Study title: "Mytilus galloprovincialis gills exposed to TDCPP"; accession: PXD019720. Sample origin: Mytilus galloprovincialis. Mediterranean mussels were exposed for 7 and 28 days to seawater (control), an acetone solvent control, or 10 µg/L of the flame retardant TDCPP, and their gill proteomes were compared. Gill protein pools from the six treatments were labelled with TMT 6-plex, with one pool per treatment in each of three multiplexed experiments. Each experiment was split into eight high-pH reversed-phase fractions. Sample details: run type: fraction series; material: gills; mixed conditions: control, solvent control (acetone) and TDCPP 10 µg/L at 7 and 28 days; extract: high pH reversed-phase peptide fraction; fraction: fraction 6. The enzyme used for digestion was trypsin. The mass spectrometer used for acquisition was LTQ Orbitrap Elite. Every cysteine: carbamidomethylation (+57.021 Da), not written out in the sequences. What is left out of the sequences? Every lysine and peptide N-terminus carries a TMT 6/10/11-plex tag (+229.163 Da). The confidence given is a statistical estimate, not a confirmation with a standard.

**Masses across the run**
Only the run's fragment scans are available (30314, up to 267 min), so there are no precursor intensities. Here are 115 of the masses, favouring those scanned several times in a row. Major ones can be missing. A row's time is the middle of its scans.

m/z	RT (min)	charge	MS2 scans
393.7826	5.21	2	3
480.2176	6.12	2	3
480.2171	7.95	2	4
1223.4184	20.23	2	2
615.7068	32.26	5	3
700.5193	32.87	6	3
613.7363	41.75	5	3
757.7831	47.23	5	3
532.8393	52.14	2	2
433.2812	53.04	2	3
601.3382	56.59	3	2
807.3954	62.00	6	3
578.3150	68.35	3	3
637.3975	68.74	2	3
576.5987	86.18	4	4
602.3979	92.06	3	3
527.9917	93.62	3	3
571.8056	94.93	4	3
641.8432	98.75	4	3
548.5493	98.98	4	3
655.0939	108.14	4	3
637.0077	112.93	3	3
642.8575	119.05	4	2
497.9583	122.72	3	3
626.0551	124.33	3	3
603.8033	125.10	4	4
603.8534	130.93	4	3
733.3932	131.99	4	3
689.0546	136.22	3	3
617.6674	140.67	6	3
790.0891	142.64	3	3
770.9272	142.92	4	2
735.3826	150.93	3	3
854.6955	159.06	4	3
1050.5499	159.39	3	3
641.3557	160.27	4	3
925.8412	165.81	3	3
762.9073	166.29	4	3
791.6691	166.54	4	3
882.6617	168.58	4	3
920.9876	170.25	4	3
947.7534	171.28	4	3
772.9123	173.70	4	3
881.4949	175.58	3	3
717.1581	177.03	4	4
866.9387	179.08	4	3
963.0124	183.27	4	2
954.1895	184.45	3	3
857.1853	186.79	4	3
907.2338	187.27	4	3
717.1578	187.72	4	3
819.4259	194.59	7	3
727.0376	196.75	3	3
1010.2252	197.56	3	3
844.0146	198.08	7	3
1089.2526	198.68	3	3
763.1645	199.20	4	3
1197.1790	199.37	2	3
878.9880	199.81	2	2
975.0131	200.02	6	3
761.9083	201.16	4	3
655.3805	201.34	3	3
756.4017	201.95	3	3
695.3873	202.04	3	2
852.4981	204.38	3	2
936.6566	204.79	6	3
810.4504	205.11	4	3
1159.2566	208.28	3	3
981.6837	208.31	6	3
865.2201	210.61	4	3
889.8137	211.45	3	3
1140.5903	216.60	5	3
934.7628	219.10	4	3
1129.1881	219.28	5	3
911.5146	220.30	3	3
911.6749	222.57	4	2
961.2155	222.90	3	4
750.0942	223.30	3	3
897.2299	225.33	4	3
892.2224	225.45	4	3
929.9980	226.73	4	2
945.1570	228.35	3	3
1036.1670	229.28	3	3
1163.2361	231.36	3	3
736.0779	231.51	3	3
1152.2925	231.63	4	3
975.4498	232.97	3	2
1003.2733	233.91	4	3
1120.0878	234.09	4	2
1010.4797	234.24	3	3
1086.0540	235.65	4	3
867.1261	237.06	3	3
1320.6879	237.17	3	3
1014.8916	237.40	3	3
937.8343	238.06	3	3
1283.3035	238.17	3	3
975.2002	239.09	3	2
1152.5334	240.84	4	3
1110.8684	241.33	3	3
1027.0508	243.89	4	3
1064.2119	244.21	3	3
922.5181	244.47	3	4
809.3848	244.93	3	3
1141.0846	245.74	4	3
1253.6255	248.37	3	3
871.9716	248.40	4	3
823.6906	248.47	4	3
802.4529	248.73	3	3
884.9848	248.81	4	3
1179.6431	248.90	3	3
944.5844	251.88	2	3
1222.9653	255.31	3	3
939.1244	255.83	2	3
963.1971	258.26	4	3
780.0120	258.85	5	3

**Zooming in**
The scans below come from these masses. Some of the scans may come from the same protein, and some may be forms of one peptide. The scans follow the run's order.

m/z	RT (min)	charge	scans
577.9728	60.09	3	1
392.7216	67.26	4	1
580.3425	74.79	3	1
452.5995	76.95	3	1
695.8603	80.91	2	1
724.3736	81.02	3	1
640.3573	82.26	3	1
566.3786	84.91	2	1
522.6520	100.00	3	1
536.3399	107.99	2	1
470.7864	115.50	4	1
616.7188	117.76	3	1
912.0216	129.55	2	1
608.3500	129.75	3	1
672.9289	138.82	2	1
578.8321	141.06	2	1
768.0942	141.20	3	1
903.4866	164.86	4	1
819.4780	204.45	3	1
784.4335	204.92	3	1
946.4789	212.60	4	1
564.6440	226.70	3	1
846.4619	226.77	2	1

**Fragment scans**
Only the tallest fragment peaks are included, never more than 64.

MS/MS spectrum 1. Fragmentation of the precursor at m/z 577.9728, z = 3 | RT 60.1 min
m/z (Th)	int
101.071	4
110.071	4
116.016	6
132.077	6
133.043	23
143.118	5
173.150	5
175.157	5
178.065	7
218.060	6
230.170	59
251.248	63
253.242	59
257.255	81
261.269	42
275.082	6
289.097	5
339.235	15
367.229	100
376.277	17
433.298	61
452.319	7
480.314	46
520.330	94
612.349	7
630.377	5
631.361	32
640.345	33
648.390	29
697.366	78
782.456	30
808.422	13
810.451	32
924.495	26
Fragment ions: 101.071 = immonium Q | 110.071 = immonium H | 133.043 = immonium C(cam) | 218.060 = internal CG | 230.170 = tag ion | 275.082 = internal NC | 289.097 = internal CQ | 339.235 = a1+ | 367.229 = b1+ | 376.277 = y1+ | 433.298 = y2+ | 452.319 = a2+ | 480.314 = b2+ | 520.330 = y3+ | 612.349 = a3+ | 630.377 = y4-H2O+ | 631.361 = y4-NH3+ | 640.345 = b3+ | 648.390 = y4+ | 697.366 = b4+ | 782.456 = a5+ | 808.422 = y5+ | 810.451 = b5+ | 924.495 = b6+
Call: HICGLNCQSGK (secure)

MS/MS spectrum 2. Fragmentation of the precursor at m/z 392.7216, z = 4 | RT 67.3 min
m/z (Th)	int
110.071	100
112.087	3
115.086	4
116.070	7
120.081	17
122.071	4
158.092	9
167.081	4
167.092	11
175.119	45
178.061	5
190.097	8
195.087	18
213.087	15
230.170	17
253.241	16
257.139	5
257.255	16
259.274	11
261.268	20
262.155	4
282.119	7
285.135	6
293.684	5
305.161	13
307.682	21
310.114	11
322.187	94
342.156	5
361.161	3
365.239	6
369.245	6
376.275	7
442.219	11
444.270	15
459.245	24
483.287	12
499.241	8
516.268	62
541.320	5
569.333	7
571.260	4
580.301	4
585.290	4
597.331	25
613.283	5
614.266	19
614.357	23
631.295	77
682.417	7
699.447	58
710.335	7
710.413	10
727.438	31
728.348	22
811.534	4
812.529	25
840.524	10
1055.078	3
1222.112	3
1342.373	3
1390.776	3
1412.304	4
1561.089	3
Fragment ions: 110.071 = immonium H | 112.087 = immonium R-NH3 | 120.081 = immonium F | 158.092 = y1-NH3+ | 167.092 = internal GH-CO | 175.119 = y1+ | 195.087 = internal GH | 213.087 = internal PN(deam) | 230.170 = tag ion | 257.139 = internal HF-CO | 285.135 = internal HF | 305.161 = y2-NH3+ | 307.682 = b3++ | 310.114 = internal N(deam)GH | 322.187 = y2+ | 342.156 = internal GHF | 442.219 = y3-NH3+ | 459.245 = y3+ | 483.287 = b2-NH3+ | 499.241 = y4-NH3+ | 516.268 = y4+ | 597.331 = b3-NH3+ | 614.266 = y5-NH3+ | 614.357 = b3+ | 631.295 = y5+ | 699.447 = a4+ | 710.413 = b4-NH3+ | 727.438 = b4+ | 728.348 = y6+ | 812.529 = a5+ | 840.524 = b5+
Call: RNNIIPN(deam)GHFR (secure)

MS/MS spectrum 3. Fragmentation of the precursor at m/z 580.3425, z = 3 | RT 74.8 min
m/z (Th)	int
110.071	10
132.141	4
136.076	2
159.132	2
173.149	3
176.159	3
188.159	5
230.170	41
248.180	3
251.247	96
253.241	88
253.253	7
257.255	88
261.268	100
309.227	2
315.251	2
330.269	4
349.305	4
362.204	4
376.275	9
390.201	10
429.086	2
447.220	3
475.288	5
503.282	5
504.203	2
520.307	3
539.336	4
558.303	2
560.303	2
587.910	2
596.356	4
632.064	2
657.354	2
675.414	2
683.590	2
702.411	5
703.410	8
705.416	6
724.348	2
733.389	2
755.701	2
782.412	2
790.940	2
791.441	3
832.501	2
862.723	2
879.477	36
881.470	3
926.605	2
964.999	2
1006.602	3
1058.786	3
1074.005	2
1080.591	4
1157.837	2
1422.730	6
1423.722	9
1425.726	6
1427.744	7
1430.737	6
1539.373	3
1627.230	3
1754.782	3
Fragment ions: 136.076 = immonium Y | 230.170 = tag ion | 362.204 = a1+ | 376.275 = y1+ | 390.201 = b1+ | 475.288 = a2+ | 503.282 = b2+ | 539.336 = y2+ | 675.414 = y7++ | 782.412 = y4+ | 879.477 = y5+
Call: CIKPNEYK (probable)

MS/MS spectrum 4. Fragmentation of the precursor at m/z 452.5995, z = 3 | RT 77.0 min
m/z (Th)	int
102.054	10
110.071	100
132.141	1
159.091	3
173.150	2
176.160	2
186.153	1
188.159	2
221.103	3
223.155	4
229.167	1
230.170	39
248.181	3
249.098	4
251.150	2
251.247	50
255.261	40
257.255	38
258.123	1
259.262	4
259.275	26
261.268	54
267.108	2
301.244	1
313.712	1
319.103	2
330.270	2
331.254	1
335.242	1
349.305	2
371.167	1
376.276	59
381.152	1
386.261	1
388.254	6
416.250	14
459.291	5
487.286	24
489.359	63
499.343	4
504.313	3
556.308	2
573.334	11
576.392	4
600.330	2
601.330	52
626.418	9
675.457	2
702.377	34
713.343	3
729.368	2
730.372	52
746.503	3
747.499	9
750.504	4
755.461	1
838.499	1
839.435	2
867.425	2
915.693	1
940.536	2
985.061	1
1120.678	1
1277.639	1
Fragment ions: 102.054 = immonium E | 110.071 = immonium H | 159.091 = immonium W | 223.155 = internal HL-CO | 230.170 = tag ion | 249.098 = internal EH-H2O | 251.150 = internal HL | 267.108 = internal EH | 313.712 = y3++ | 376.276 = y1+ | 381.152 = internal NEH | 388.254 = a1+ | 416.250 = b1+ | 459.291 = a2+ | 487.286 = b2+ | 489.359 = y2+ | 573.334 = a3+ | 601.330 = b3+ | 626.418 = y3+ | 702.377 = a4+ | 713.343 = b4-NH3+ | 730.372 = b4+ | 755.461 = y4+ | 839.435 = a5+ | 867.425 = b5+ | 940.536 = y6+
Call: WANEHLK (secure)

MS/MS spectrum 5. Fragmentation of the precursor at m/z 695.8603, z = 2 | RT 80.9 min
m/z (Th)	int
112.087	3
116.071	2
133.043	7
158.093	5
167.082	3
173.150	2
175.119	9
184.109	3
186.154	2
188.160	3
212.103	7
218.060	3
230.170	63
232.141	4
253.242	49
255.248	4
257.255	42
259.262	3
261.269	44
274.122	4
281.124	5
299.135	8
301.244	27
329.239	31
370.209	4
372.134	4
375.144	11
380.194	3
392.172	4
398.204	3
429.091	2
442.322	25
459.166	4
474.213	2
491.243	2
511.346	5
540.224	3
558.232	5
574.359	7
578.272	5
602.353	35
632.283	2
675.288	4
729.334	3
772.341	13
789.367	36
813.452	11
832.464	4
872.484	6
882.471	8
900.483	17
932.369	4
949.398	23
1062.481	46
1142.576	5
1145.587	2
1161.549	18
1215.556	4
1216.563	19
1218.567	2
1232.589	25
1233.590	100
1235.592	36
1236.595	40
Fragment ions: 112.087 = immonium R-NH3 | 133.043 = immonium C(cam) | 158.093 = y1-NH3+ | 175.119 = y1+ | 230.170 = tag ion | 232.141 = y2+ | 281.124 = y5-NH3++ | 299.135 = internal PNS | 301.244 = a1+ | 329.239 = b1+ | 372.134 = internal CPN | 375.144 = y3-NH3+ | 392.172 = y3+ | 398.204 = internal PNSV | 442.322 = b2+ | 459.166 = internal CPNS | 474.213 = y4-NH3+ | 491.243 = y4+ | 558.232 = internal PNSVC | 574.359 = a3+ | 578.272 = y5+ | 602.353 = b3+ | 675.288 = y6-NH3+ | 772.341 = y7-NH3+ | 789.367 = y7+ | 813.452 = b5+ | 872.484 = a6+ | 882.471 = b6-H2O+ | 900.483 = b6+ | 932.369 = y8-NH3+ | 949.398 = y8+ | 1062.481 = y9+
Call: VLCPNSVCGR (secure)

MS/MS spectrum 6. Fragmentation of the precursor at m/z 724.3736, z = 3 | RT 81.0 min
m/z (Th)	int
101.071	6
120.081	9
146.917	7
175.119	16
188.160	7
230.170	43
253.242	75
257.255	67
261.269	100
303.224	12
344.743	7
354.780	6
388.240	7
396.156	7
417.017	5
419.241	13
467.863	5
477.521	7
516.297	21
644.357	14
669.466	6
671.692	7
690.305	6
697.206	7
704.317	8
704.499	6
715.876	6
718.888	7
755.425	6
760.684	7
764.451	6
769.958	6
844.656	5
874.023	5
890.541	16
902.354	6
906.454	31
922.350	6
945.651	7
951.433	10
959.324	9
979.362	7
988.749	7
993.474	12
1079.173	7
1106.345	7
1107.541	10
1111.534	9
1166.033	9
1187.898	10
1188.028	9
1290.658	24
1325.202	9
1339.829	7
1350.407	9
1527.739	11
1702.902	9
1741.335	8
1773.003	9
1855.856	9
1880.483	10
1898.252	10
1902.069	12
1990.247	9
Fragment ions: 101.071 = immonium Q | 120.081 = immonium F | 175.119 = y1+ | 230.170 = tag ion | 303.224 = a1+ | 388.240 = b2+ | 419.241 = y3+ | 516.297 = b3+ | 644.357 = b4+ | 890.541 = y6+ | 906.454 = b6+ | 993.474 = b7+
Call: TGQQFDSCQGGKPFR (secure)

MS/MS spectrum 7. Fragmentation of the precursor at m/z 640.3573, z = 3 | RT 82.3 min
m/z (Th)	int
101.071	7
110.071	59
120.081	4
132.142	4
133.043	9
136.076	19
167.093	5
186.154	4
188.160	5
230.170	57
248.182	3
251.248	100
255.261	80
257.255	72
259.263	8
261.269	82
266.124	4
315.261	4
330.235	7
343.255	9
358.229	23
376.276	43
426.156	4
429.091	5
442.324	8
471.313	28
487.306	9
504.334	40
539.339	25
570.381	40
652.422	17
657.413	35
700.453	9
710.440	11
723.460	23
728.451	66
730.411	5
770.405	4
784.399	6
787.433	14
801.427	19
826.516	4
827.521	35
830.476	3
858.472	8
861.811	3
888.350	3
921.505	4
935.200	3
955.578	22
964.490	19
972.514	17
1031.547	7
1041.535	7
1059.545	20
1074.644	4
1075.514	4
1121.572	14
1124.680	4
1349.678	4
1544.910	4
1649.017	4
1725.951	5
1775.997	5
Fragment ions: 101.071 = immonium Q | 110.071 = immonium H | 133.043 = immonium C(cam) | 136.076 = immonium Y | 230.170 = tag ion | 315.261 = a1+ | 343.255 = b1+ | 376.276 = y1+ | 442.324 = b2+ | 539.339 = y2+ | 570.381 = b3+ | 652.422 = y3+ | 723.460 = y4+ | 730.411 = b4+ | 770.405 = b5-NH3+ | 787.433 = b5+ | 830.476 = a6+ | 858.472 = b6+ | 972.514 = b7+ | 1031.547 = a8+ | 1041.535 = b8-H2O+ | 1059.545 = b8+ | 1349.678 = y10+
Call: IVQCGANSHAIYK (secure)
Probably mixed in: QIVSAVQYCHQK [z=3] - 471.313 = b2+ | 504.334 = y2+ | 657.413 = b4+ | 728.451 = b5+ | 801.427 = y4+ | 827.521 = b6+ | 955.578 = b7+ | 964.490 = y5+

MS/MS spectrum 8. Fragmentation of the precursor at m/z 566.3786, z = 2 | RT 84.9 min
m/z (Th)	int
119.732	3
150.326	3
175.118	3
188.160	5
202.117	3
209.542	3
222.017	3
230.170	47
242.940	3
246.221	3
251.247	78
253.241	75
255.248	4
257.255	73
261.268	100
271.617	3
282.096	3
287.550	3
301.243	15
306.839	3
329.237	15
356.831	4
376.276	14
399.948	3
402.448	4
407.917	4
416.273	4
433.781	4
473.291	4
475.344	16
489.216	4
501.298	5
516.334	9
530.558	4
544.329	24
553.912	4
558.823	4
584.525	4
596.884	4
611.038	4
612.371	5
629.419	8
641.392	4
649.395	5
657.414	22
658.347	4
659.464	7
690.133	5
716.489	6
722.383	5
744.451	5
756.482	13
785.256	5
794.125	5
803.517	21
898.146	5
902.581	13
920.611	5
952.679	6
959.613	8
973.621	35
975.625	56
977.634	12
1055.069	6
Fragment ions: 230.170 = tag ion | 301.243 = a1+ | 329.237 = b1+ | 376.276 = y1+ | 416.273 = b2+ | 473.291 = b3+ | 475.344 = y2+ | 516.334 = a4+ | 544.329 = b4+ | 629.419 = a5+ | 657.414 = b5+ | 659.464 = y4+ | 716.489 = y5+ | 756.482 = b6+ | 803.517 = y6+
Call: VSGAIVK (secure)

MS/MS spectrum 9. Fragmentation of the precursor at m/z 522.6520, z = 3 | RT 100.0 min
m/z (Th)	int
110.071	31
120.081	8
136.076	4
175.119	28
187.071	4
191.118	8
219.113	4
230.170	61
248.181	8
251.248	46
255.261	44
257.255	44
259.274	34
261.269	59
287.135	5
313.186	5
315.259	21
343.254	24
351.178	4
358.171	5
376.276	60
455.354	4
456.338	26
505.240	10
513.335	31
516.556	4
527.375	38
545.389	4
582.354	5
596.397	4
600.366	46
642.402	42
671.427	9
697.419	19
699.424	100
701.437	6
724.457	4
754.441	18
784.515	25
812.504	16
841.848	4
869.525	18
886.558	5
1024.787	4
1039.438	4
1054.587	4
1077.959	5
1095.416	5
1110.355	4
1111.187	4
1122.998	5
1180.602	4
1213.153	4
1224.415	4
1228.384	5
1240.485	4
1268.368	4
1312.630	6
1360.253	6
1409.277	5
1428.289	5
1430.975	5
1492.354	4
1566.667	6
Fragment ions: 110.071 = immonium H | 187.071 = internal AN(deam) | 230.170 = tag ion | 315.259 = a1+ | 343.254 = b1+ | 376.276 = y1+ | 456.338 = b2+ | 513.335 = y2+ | 527.375 = b3+ | 582.354 = y3-H2O+ | 600.366 = y3+ | 642.402 = b4+ | 671.427 = a5+ | 697.419 = y4+ | 699.424 = b5+ | 754.441 = y5+ | 784.515 = a6+ | 812.504 = b6+ | 869.525 = b7+
Call: ILAN(deam)GIGPSHK (secure)

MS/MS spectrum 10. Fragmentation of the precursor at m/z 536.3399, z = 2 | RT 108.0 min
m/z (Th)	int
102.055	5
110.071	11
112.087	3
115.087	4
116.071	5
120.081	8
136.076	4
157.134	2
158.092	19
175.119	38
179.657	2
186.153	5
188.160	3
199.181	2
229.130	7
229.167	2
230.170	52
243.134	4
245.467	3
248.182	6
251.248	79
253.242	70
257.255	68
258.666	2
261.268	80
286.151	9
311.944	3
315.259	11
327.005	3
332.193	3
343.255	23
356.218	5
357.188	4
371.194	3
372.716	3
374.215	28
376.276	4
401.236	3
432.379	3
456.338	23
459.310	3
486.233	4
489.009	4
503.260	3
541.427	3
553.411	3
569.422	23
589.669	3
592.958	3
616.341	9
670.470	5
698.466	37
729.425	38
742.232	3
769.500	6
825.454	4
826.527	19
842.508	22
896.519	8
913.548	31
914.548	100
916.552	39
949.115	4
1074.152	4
Fragment ions: 102.055 = immonium E | 112.087 = immonium R-NH3 | 158.092 = y1-NH3+ | 175.119 = y1+ | 229.130 = y2-NH3+ | 230.170 = tag ion | 286.151 = y3-NH3+ | 315.259 = a1+ | 343.255 = b1+ | 356.218 = internal LLE | 357.188 = y4-NH3+ | 371.194 = internal LEAG | 374.215 = y4+ | 456.338 = b2+ | 486.233 = y5-NH3+ | 503.260 = y5+ | 541.427 = a3+ | 569.422 = b3+ | 616.341 = y6+ | 670.470 = a4+ | 698.466 = b4+ | 729.425 = y7+ | 769.500 = b5+ | 826.527 = b6+
Call: LLLEAGAR (probable)

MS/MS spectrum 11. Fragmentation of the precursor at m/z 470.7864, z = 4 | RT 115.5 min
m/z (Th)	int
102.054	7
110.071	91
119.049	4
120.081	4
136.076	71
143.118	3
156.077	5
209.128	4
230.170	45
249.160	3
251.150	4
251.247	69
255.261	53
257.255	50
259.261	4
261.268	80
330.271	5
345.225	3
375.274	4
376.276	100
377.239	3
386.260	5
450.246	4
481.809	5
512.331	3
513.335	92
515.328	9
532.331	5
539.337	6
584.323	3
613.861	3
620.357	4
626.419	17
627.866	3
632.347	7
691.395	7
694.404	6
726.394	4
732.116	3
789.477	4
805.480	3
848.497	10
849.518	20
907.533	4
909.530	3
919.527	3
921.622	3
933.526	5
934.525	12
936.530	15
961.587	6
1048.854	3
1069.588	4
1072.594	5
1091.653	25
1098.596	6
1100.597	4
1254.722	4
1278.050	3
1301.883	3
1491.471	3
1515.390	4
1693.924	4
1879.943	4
Fragment ions: 102.054 = immonium E | 110.071 = immonium H | 120.081 = immonium F | 136.076 = immonium Y | 230.170 = tag ion | 251.150 = internal LH | 376.276 = y1+ | 377.239 = b1+ | 481.809 = b4++ | 513.335 = y2+ | 626.419 = y3+ | 627.866 = b6++ | 789.477 = y4+ | 849.518 = b3+ | 1091.653 = b5+ | 1254.722 = b6+
Call: FKDLEYLHK (secure)

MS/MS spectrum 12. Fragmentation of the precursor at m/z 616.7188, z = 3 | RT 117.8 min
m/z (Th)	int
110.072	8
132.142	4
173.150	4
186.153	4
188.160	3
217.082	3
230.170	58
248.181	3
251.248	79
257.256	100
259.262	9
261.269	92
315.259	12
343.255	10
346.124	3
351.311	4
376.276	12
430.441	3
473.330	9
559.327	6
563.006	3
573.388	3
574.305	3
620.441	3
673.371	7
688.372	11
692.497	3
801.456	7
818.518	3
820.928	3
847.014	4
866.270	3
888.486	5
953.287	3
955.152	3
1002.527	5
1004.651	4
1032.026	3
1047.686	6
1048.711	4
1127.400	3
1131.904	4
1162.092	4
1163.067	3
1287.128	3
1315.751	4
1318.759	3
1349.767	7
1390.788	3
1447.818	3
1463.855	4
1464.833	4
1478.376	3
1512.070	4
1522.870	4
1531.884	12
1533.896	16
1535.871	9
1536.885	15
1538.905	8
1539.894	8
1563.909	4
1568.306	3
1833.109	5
Fragment ions: 230.170 = tag ion | 315.259 = a1+ | 343.255 = b1+ | 376.276 = y1+ | 559.327 = b3+ | 688.372 = b4+ | 801.456 = b5+ | 888.486 = b6+ | 1002.527 = b7+ | 1047.686 = y5+
Call: LSEEISNLKK (probable)

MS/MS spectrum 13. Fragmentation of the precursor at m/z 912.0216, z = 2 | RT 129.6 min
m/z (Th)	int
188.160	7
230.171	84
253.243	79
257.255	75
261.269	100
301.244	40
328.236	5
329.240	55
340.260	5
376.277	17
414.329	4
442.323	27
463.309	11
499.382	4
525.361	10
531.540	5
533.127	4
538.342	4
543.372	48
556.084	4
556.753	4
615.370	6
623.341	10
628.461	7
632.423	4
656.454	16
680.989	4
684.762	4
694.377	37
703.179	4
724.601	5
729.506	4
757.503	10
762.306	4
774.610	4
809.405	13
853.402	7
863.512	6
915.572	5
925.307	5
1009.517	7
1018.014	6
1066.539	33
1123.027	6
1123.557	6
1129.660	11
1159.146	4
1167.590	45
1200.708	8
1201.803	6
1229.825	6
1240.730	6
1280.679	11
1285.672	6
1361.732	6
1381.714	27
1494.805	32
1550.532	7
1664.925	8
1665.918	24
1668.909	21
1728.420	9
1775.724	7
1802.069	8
Fragment ions: 230.171 = tag ion | 301.244 = a1+ | 329.240 = b1+ | 376.277 = y1+ | 414.329 = a2+ | 442.323 = b2+ | 463.309 = y2+ | 525.361 = b3-H2O+ | 543.372 = b3+ | 623.341 = y3+ | 628.461 = a4+ | 656.454 = b4+ | 694.377 = y4+ | 729.506 = a5+ | 757.503 = b5+ | 809.405 = y5+ | 915.572 = b7+ | 1009.517 = y7+ | 1066.539 = y8+ | 1129.660 = b9+ | 1167.590 = y9+ | 1200.708 = b10+ | 1280.679 = y10+ | 1381.714 = y11+ | 1494.805 = y12+
Call: VITITGTVDACSK (secure)

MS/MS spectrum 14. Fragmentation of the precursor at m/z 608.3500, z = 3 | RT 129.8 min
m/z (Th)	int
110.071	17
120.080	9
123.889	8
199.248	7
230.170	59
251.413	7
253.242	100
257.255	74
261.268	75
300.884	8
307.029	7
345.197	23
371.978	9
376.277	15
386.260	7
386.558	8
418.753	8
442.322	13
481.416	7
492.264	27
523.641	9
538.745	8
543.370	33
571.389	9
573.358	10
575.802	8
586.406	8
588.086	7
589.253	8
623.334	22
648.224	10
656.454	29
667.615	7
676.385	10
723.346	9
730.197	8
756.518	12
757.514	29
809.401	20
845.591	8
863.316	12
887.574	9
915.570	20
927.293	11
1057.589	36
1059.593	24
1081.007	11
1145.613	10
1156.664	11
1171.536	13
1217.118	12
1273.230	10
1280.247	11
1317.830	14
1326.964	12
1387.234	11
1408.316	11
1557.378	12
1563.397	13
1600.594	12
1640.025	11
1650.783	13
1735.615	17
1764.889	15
The same neutral mass as scan 13, in a different charge state and at about the same time. Shared peaks include scan 13's b2+, b3+, b4+, b7+, y1+, y3+ and y5+.
Fragment ions: 230.170 = tag ion | 376.277 = y1+ | 442.322 = b2+ | 543.370 = b3+ | 623.334 = y3+ | 656.454 = b4+ | 809.401 = y5+ | 887.574 = a7+ | 915.570 = b7+
Call: VITITGTVDACSK (secure)

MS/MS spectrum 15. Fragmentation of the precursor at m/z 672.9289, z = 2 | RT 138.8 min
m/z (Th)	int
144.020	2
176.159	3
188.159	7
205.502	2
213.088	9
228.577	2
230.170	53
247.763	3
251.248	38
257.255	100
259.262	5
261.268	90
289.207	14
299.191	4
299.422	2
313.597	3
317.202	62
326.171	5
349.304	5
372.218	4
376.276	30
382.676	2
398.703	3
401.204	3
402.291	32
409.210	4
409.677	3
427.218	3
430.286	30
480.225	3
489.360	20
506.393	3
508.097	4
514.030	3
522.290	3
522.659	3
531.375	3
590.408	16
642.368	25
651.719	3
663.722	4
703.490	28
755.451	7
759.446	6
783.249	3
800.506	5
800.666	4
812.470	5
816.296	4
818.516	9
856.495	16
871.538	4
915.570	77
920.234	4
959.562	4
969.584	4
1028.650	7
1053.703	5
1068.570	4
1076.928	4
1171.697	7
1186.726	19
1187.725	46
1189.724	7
Fragment ions: 213.088 = internal PD | 230.170 = tag ion | 289.207 = a1+ | 317.202 = b1+ | 326.171 = internal IPD | 376.276 = y1+ | 402.291 = a2+ | 427.218 = internal PDLT | 430.286 = b2+ | 489.360 = y2+ | 590.408 = y3+ | 642.368 = b4+ | 703.490 = y4+ | 755.451 = b5+ | 800.506 = y5-H2O+ | 818.516 = y5+ | 856.495 = b6+ | 915.570 = y6+ | 969.584 = b7+ | 1028.650 = y7+
Call: SIPDLTLK (secure)

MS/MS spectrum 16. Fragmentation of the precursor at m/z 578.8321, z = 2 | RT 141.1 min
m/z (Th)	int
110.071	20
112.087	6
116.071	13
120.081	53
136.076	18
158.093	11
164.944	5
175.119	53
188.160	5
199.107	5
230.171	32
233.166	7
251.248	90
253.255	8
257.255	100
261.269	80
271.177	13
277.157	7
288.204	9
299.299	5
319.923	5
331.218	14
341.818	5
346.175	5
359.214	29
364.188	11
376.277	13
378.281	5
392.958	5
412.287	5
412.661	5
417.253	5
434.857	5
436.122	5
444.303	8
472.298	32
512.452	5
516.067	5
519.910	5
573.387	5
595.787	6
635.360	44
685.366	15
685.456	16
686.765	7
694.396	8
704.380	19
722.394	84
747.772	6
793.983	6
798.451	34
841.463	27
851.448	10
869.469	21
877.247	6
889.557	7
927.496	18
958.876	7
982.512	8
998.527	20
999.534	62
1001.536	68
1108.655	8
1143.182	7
Fragment ions: 112.087 = immonium R-NH3 | 120.081 = immonium F | 136.076 = immonium Y | 158.093 = y1-NH3+ | 175.119 = y1+ | 230.171 = tag ion | 271.177 = y2-NH3+ | 288.204 = y2+ | 331.218 = a1+ | 346.175 = internal LYS-H2O | 359.214 = b1+ | 364.188 = internal LYS | 444.303 = a2+ | 472.298 = b2+ | 635.360 = b3+ | 685.366 = y5+ | 694.396 = a4+ | 704.380 = b4-H2O+ | 722.394 = b4+ | 798.451 = y6+ | 841.463 = a5+ | 851.448 = b5-H2O+ | 869.469 = b5+
Call: ELYSFLR (secure)

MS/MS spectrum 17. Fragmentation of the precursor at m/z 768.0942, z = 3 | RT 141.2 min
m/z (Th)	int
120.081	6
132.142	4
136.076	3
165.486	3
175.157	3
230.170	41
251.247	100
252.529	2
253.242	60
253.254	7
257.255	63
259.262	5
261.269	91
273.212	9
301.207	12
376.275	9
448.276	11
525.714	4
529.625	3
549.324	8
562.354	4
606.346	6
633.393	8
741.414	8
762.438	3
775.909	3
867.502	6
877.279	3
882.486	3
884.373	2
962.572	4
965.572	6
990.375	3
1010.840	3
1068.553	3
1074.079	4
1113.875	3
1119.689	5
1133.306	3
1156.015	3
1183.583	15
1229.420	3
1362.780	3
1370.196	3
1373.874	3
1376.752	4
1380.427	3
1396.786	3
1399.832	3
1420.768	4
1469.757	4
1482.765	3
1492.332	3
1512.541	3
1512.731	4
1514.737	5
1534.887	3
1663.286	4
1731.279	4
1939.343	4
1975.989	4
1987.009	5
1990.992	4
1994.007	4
Fragment ions: 120.081 = immonium F | 136.076 = immonium Y | 230.170 = tag ion | 273.212 = a1+ | 301.207 = b1+ | 376.275 = y1+ | 448.276 = b2+ | 549.324 = b3+ | 562.354 = y2+ | 606.346 = b4+ | 633.393 = y3+ | 762.438 = y4+ | 882.486 = b6+ | 1068.553 = b8+ | 1119.689 = y5+ | 1183.583 = b9+ | 1420.768 = y8+
Call: AFTGYLGEDKEAWK (secure)

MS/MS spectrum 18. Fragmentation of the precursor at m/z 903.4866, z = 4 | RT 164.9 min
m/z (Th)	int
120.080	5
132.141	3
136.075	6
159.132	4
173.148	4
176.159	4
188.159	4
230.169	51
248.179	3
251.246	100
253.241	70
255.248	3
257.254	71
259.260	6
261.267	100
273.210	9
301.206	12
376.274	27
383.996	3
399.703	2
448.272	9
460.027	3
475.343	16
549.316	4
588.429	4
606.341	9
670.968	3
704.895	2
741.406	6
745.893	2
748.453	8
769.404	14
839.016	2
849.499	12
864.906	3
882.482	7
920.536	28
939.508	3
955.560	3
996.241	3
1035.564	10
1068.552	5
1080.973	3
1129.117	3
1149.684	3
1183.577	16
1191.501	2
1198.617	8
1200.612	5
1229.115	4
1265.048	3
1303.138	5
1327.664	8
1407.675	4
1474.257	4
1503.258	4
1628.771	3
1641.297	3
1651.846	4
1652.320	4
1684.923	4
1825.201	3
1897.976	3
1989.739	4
Relative to scan 17, the neutral mass is about 1308.66 Da heavier. Recurring here: scan 17's b1+, b2+, b3+, b4+, b6+, b8+, b9+ and y1+.
Fragment ions: 120.080 = immonium F | 136.075 = immonium Y | 230.169 = tag ion | 273.210 = a1+ | 301.206 = b1+ | 376.274 = y1+ | 448.272 = b2+ | 475.343 = y2+ | 549.316 = b3+ | 588.429 = y3+ | 606.341 = b4+ | 741.406 = a5+ | 748.453 = y4+ | 769.404 = b5+ | 849.499 = y5+ | 882.482 = b6+ | 920.536 = y6+ | 939.508 = b7+ | 1035.564 = y7+ | 1068.552 = b8+ | 1183.577 = b9+ | 1198.617 = y8+ | 1327.664 = y9+ | 1503.258 = b20-H2O++ | 1651.846 = b11-H2O+ | 1684.923 = y10+
Call: AFTGYLGEDKEAWKEYDATCLVK (secure)

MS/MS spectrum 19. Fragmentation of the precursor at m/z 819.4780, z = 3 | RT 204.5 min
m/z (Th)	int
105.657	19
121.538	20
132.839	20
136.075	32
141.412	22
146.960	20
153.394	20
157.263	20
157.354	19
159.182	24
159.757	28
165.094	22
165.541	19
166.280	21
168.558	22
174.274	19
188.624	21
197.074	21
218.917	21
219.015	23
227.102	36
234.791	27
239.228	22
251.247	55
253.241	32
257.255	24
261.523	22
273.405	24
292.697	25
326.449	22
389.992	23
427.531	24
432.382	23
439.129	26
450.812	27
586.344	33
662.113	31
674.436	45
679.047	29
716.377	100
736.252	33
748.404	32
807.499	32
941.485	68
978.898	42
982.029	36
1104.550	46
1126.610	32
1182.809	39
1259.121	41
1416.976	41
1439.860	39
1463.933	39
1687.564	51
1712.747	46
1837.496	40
Fragment ions: 136.075 = immonium Y | 450.812 = y6++ | 674.436 = y4+ | 716.377 = b4+ | 941.485 = b6+ | 1104.550 = b7+
Call: QQTEPQYPEILLIAINK (probable)

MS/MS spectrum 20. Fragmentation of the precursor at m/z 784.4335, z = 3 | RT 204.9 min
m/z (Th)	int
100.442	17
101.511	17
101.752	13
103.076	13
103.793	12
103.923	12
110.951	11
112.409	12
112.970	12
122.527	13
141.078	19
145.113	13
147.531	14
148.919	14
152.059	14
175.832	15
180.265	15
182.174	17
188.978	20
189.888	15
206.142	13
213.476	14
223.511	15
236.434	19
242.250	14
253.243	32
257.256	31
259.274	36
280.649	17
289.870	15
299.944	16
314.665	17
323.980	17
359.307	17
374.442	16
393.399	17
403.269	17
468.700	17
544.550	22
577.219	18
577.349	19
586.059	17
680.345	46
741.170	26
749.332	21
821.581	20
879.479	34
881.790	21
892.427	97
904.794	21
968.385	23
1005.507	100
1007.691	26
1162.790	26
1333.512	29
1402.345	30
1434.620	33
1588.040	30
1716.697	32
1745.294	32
Fragment ions: 577.349 = y3+ | 680.345 = b4+ | 879.479 = y6+ | 892.427 = b6+ | 1005.507 = b7+
Call: DTFSPDLLQLIQSSSNK (probable)

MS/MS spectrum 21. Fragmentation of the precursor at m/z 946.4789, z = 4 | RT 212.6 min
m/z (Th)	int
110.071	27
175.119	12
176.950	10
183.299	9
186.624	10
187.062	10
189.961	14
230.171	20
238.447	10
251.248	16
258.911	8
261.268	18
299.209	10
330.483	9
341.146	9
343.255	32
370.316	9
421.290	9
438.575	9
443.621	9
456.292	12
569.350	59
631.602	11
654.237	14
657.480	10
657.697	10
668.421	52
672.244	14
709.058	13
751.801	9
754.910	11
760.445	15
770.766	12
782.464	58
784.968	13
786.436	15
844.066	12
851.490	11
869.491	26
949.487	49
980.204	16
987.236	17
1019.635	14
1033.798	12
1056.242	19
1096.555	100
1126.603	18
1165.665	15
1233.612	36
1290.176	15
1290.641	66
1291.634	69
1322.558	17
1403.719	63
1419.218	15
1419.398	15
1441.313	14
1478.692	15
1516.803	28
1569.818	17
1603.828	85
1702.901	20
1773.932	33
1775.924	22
Fragment ions: 110.071 = immonium H | 175.119 = y1+ | 230.171 = tag ion | 341.146 = internal PQD | 343.255 = b1+ | 456.292 = y4+ | 569.350 = b3+ | 668.421 = b4+ | 672.244 = internal PQDDSE | 782.464 = b5+ | 786.436 = y7+ | 851.490 = b6-H2O+ | 869.491 = b6+ | 949.487 = y8+ | 1096.555 = y9+ | 1233.612 = y10+ | 1290.641 = y11+ | 1291.634 = y11+ isotope | 1403.719 = y12+ | 1516.803 = y13+ | 1603.828 = y14+ | 1702.901 = y15+ | 1773.932 = y16+
Call: LPEVNSQQNPQDDSEVAVSIIGHFYAMQPAIR (secure)

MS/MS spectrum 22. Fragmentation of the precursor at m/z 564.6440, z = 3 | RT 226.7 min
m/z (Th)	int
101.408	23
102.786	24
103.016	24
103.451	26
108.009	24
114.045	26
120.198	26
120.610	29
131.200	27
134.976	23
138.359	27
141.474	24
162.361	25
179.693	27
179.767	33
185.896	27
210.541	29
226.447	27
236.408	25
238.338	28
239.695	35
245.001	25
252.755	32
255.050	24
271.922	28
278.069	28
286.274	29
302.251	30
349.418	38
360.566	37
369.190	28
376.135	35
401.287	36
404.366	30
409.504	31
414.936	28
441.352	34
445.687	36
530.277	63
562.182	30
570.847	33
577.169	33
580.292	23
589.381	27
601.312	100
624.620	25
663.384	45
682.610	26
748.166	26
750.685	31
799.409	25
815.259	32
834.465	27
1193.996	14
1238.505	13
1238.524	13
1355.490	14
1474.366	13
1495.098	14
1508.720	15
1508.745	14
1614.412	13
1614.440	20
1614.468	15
Fragment ions: 401.287 = y3+ | 530.277 = b3+ | 601.312 = b4+ | 663.384 = y5+
Call: NADALDSLFDLIR (probable)

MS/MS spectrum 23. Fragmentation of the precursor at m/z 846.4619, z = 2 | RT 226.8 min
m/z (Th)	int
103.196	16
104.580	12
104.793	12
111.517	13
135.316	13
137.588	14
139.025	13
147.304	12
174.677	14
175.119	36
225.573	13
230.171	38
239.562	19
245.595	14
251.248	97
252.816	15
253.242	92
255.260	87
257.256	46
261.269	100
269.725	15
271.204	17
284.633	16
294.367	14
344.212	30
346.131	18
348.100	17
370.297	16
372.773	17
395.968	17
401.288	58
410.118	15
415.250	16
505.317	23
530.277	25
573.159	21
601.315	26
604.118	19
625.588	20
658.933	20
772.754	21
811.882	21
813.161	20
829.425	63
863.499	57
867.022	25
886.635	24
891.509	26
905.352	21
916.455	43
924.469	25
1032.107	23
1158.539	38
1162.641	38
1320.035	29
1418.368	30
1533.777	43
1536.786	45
Same neutral mass as scan 22, at another charge and at about the same time. Shared peaks include that scan's b3+, b4+ and y3+.
Fragment ions: 175.119 = y1+ | 230.171 = tag ion | 344.212 = b1+ | 401.288 = y3+ | 415.250 = b2+ | 530.277 = b3+ | 601.315 = b4+ | 829.425 = b6+ | 863.499 = y7+ | 916.455 = b7+ | 1162.641 = y10+
Call: NADALDSLFDLIR (secure)

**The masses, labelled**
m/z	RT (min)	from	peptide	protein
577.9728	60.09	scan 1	HICGLNCQSGK	Laminin G domain-containing protein (A0A8B6CD52)
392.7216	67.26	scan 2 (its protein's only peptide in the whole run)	RNNIIPN(deam)GHFR	60S ribosomal protein L13 (A0A8B6C827) (rests on one peptide)
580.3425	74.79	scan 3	CIKPNEYK	Myosin VII (A0A8B6H951)
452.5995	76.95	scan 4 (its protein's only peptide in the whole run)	WANEHLK	Calponin-homology (CH) domain-containing protein (A0A8B6CFZ5) (rests on one peptide)
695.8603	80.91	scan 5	VLCPNSVCGR	Insulin-like growth factor 2 mRNA-binding protein 1 (A0A8B6DGX5)
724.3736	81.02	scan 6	TGQQFDSCQGGKPFR	peptidylprolyl isomerase (A0A8B6C2S6)
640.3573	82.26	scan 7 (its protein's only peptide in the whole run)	IVQCGANSHAIYK	Hexosyltransferase (A0A8B6C5Z2) (rests on one peptide)
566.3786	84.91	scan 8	VSGAIVK	Insulin-like growth factor 2 mRNA-binding protein 1 (A0A8B6DGX5)
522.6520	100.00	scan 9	ILAN(deam)GIGPSHK	Myosin VII (A0A8B6H951)
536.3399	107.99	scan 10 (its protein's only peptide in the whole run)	LLLEAGAR	MYND-type domain-containing protein (A0A8B6CW59) (rests on one peptide)
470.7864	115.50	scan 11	FKDLEYLHK	Obg-like ATPase 1 (A0A8B6FBK7)
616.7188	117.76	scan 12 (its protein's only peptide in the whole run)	LSEEISNLKK	Leucine-rich repeat flightless-interacting protein 2 (A0A8B6DWI0) (rests on one peptide)
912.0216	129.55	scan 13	VITITGTVDACSK	Insulin-like growth factor 2 mRNA-binding protein 1 (A0A8B6DGX5)
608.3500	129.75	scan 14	VITITGTVDACSK	Insulin-like growth factor 2 mRNA-binding protein 1 (A0A8B6DGX5)
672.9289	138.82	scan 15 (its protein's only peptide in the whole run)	SIPDLTLK	WSC domain-containing protein (A0A3L5TS35) (rests on one peptide)
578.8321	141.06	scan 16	ELYSFLR	Myosin VII (A0A8B6H951)
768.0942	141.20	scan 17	AFTGYLGEDKEAWK	S-formylglutathione hydrolase (A0A8B6ED11)
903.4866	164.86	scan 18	AFTGYLGEDKEAWKEYDATCLVK	S-formylglutathione hydrolase (A0A8B6ED11)
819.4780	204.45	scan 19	QQTEPQYPEILLIAINK	Myosin VII (A0A8B6H951)
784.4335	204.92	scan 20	DTFSPDLLQLIQSSSNK	Myosin VII (A0A8B6H951)
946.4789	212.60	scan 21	LPEVNSQQNPQDDSEVAVSIIGHFYAMQPAIR	Insulin-like growth factor 2 mRNA-binding protein 1 (A0A8B6DGX5)
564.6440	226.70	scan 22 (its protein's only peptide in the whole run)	NADALDSLFDLIR	Solute carrier family 1 (Glial high affinity glutamate transporter), member 3 (A0A8B6GLD9) (rests on one peptide)
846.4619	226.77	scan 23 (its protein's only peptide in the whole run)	NADALDSLFDLIR	Solute carrier family 1 (Glial high affinity glutamate transporter), member 3 (A0A8B6GLD9) (rests on one peptide)

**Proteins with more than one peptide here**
- Scans 3, 9, 16, 19 and 20: 5 peptides of Myosin VII (MGAL_10B076755, A0A8B6H951). These scans cover residues 576-592, 640-647, 692-702, 1822-1828 and 2088-2104 of its 2182 residues.
- Scans 5, 8, 13, 14 and 21: 4 peptides of Insulin-like growth factor 2 mRNA-binding protein 1 (MGAL_10B074132, A0A8B6DGX5). These scans cover residues 281-290, 326-338 and 544-582 of its 622 residues.
- Scans 17 and 18: 2 peptides of S-formylglutathione hydrolase (MGAL_10B010033, A0A8B6ED11). These scans cover residues 38-60 of its 132 residues.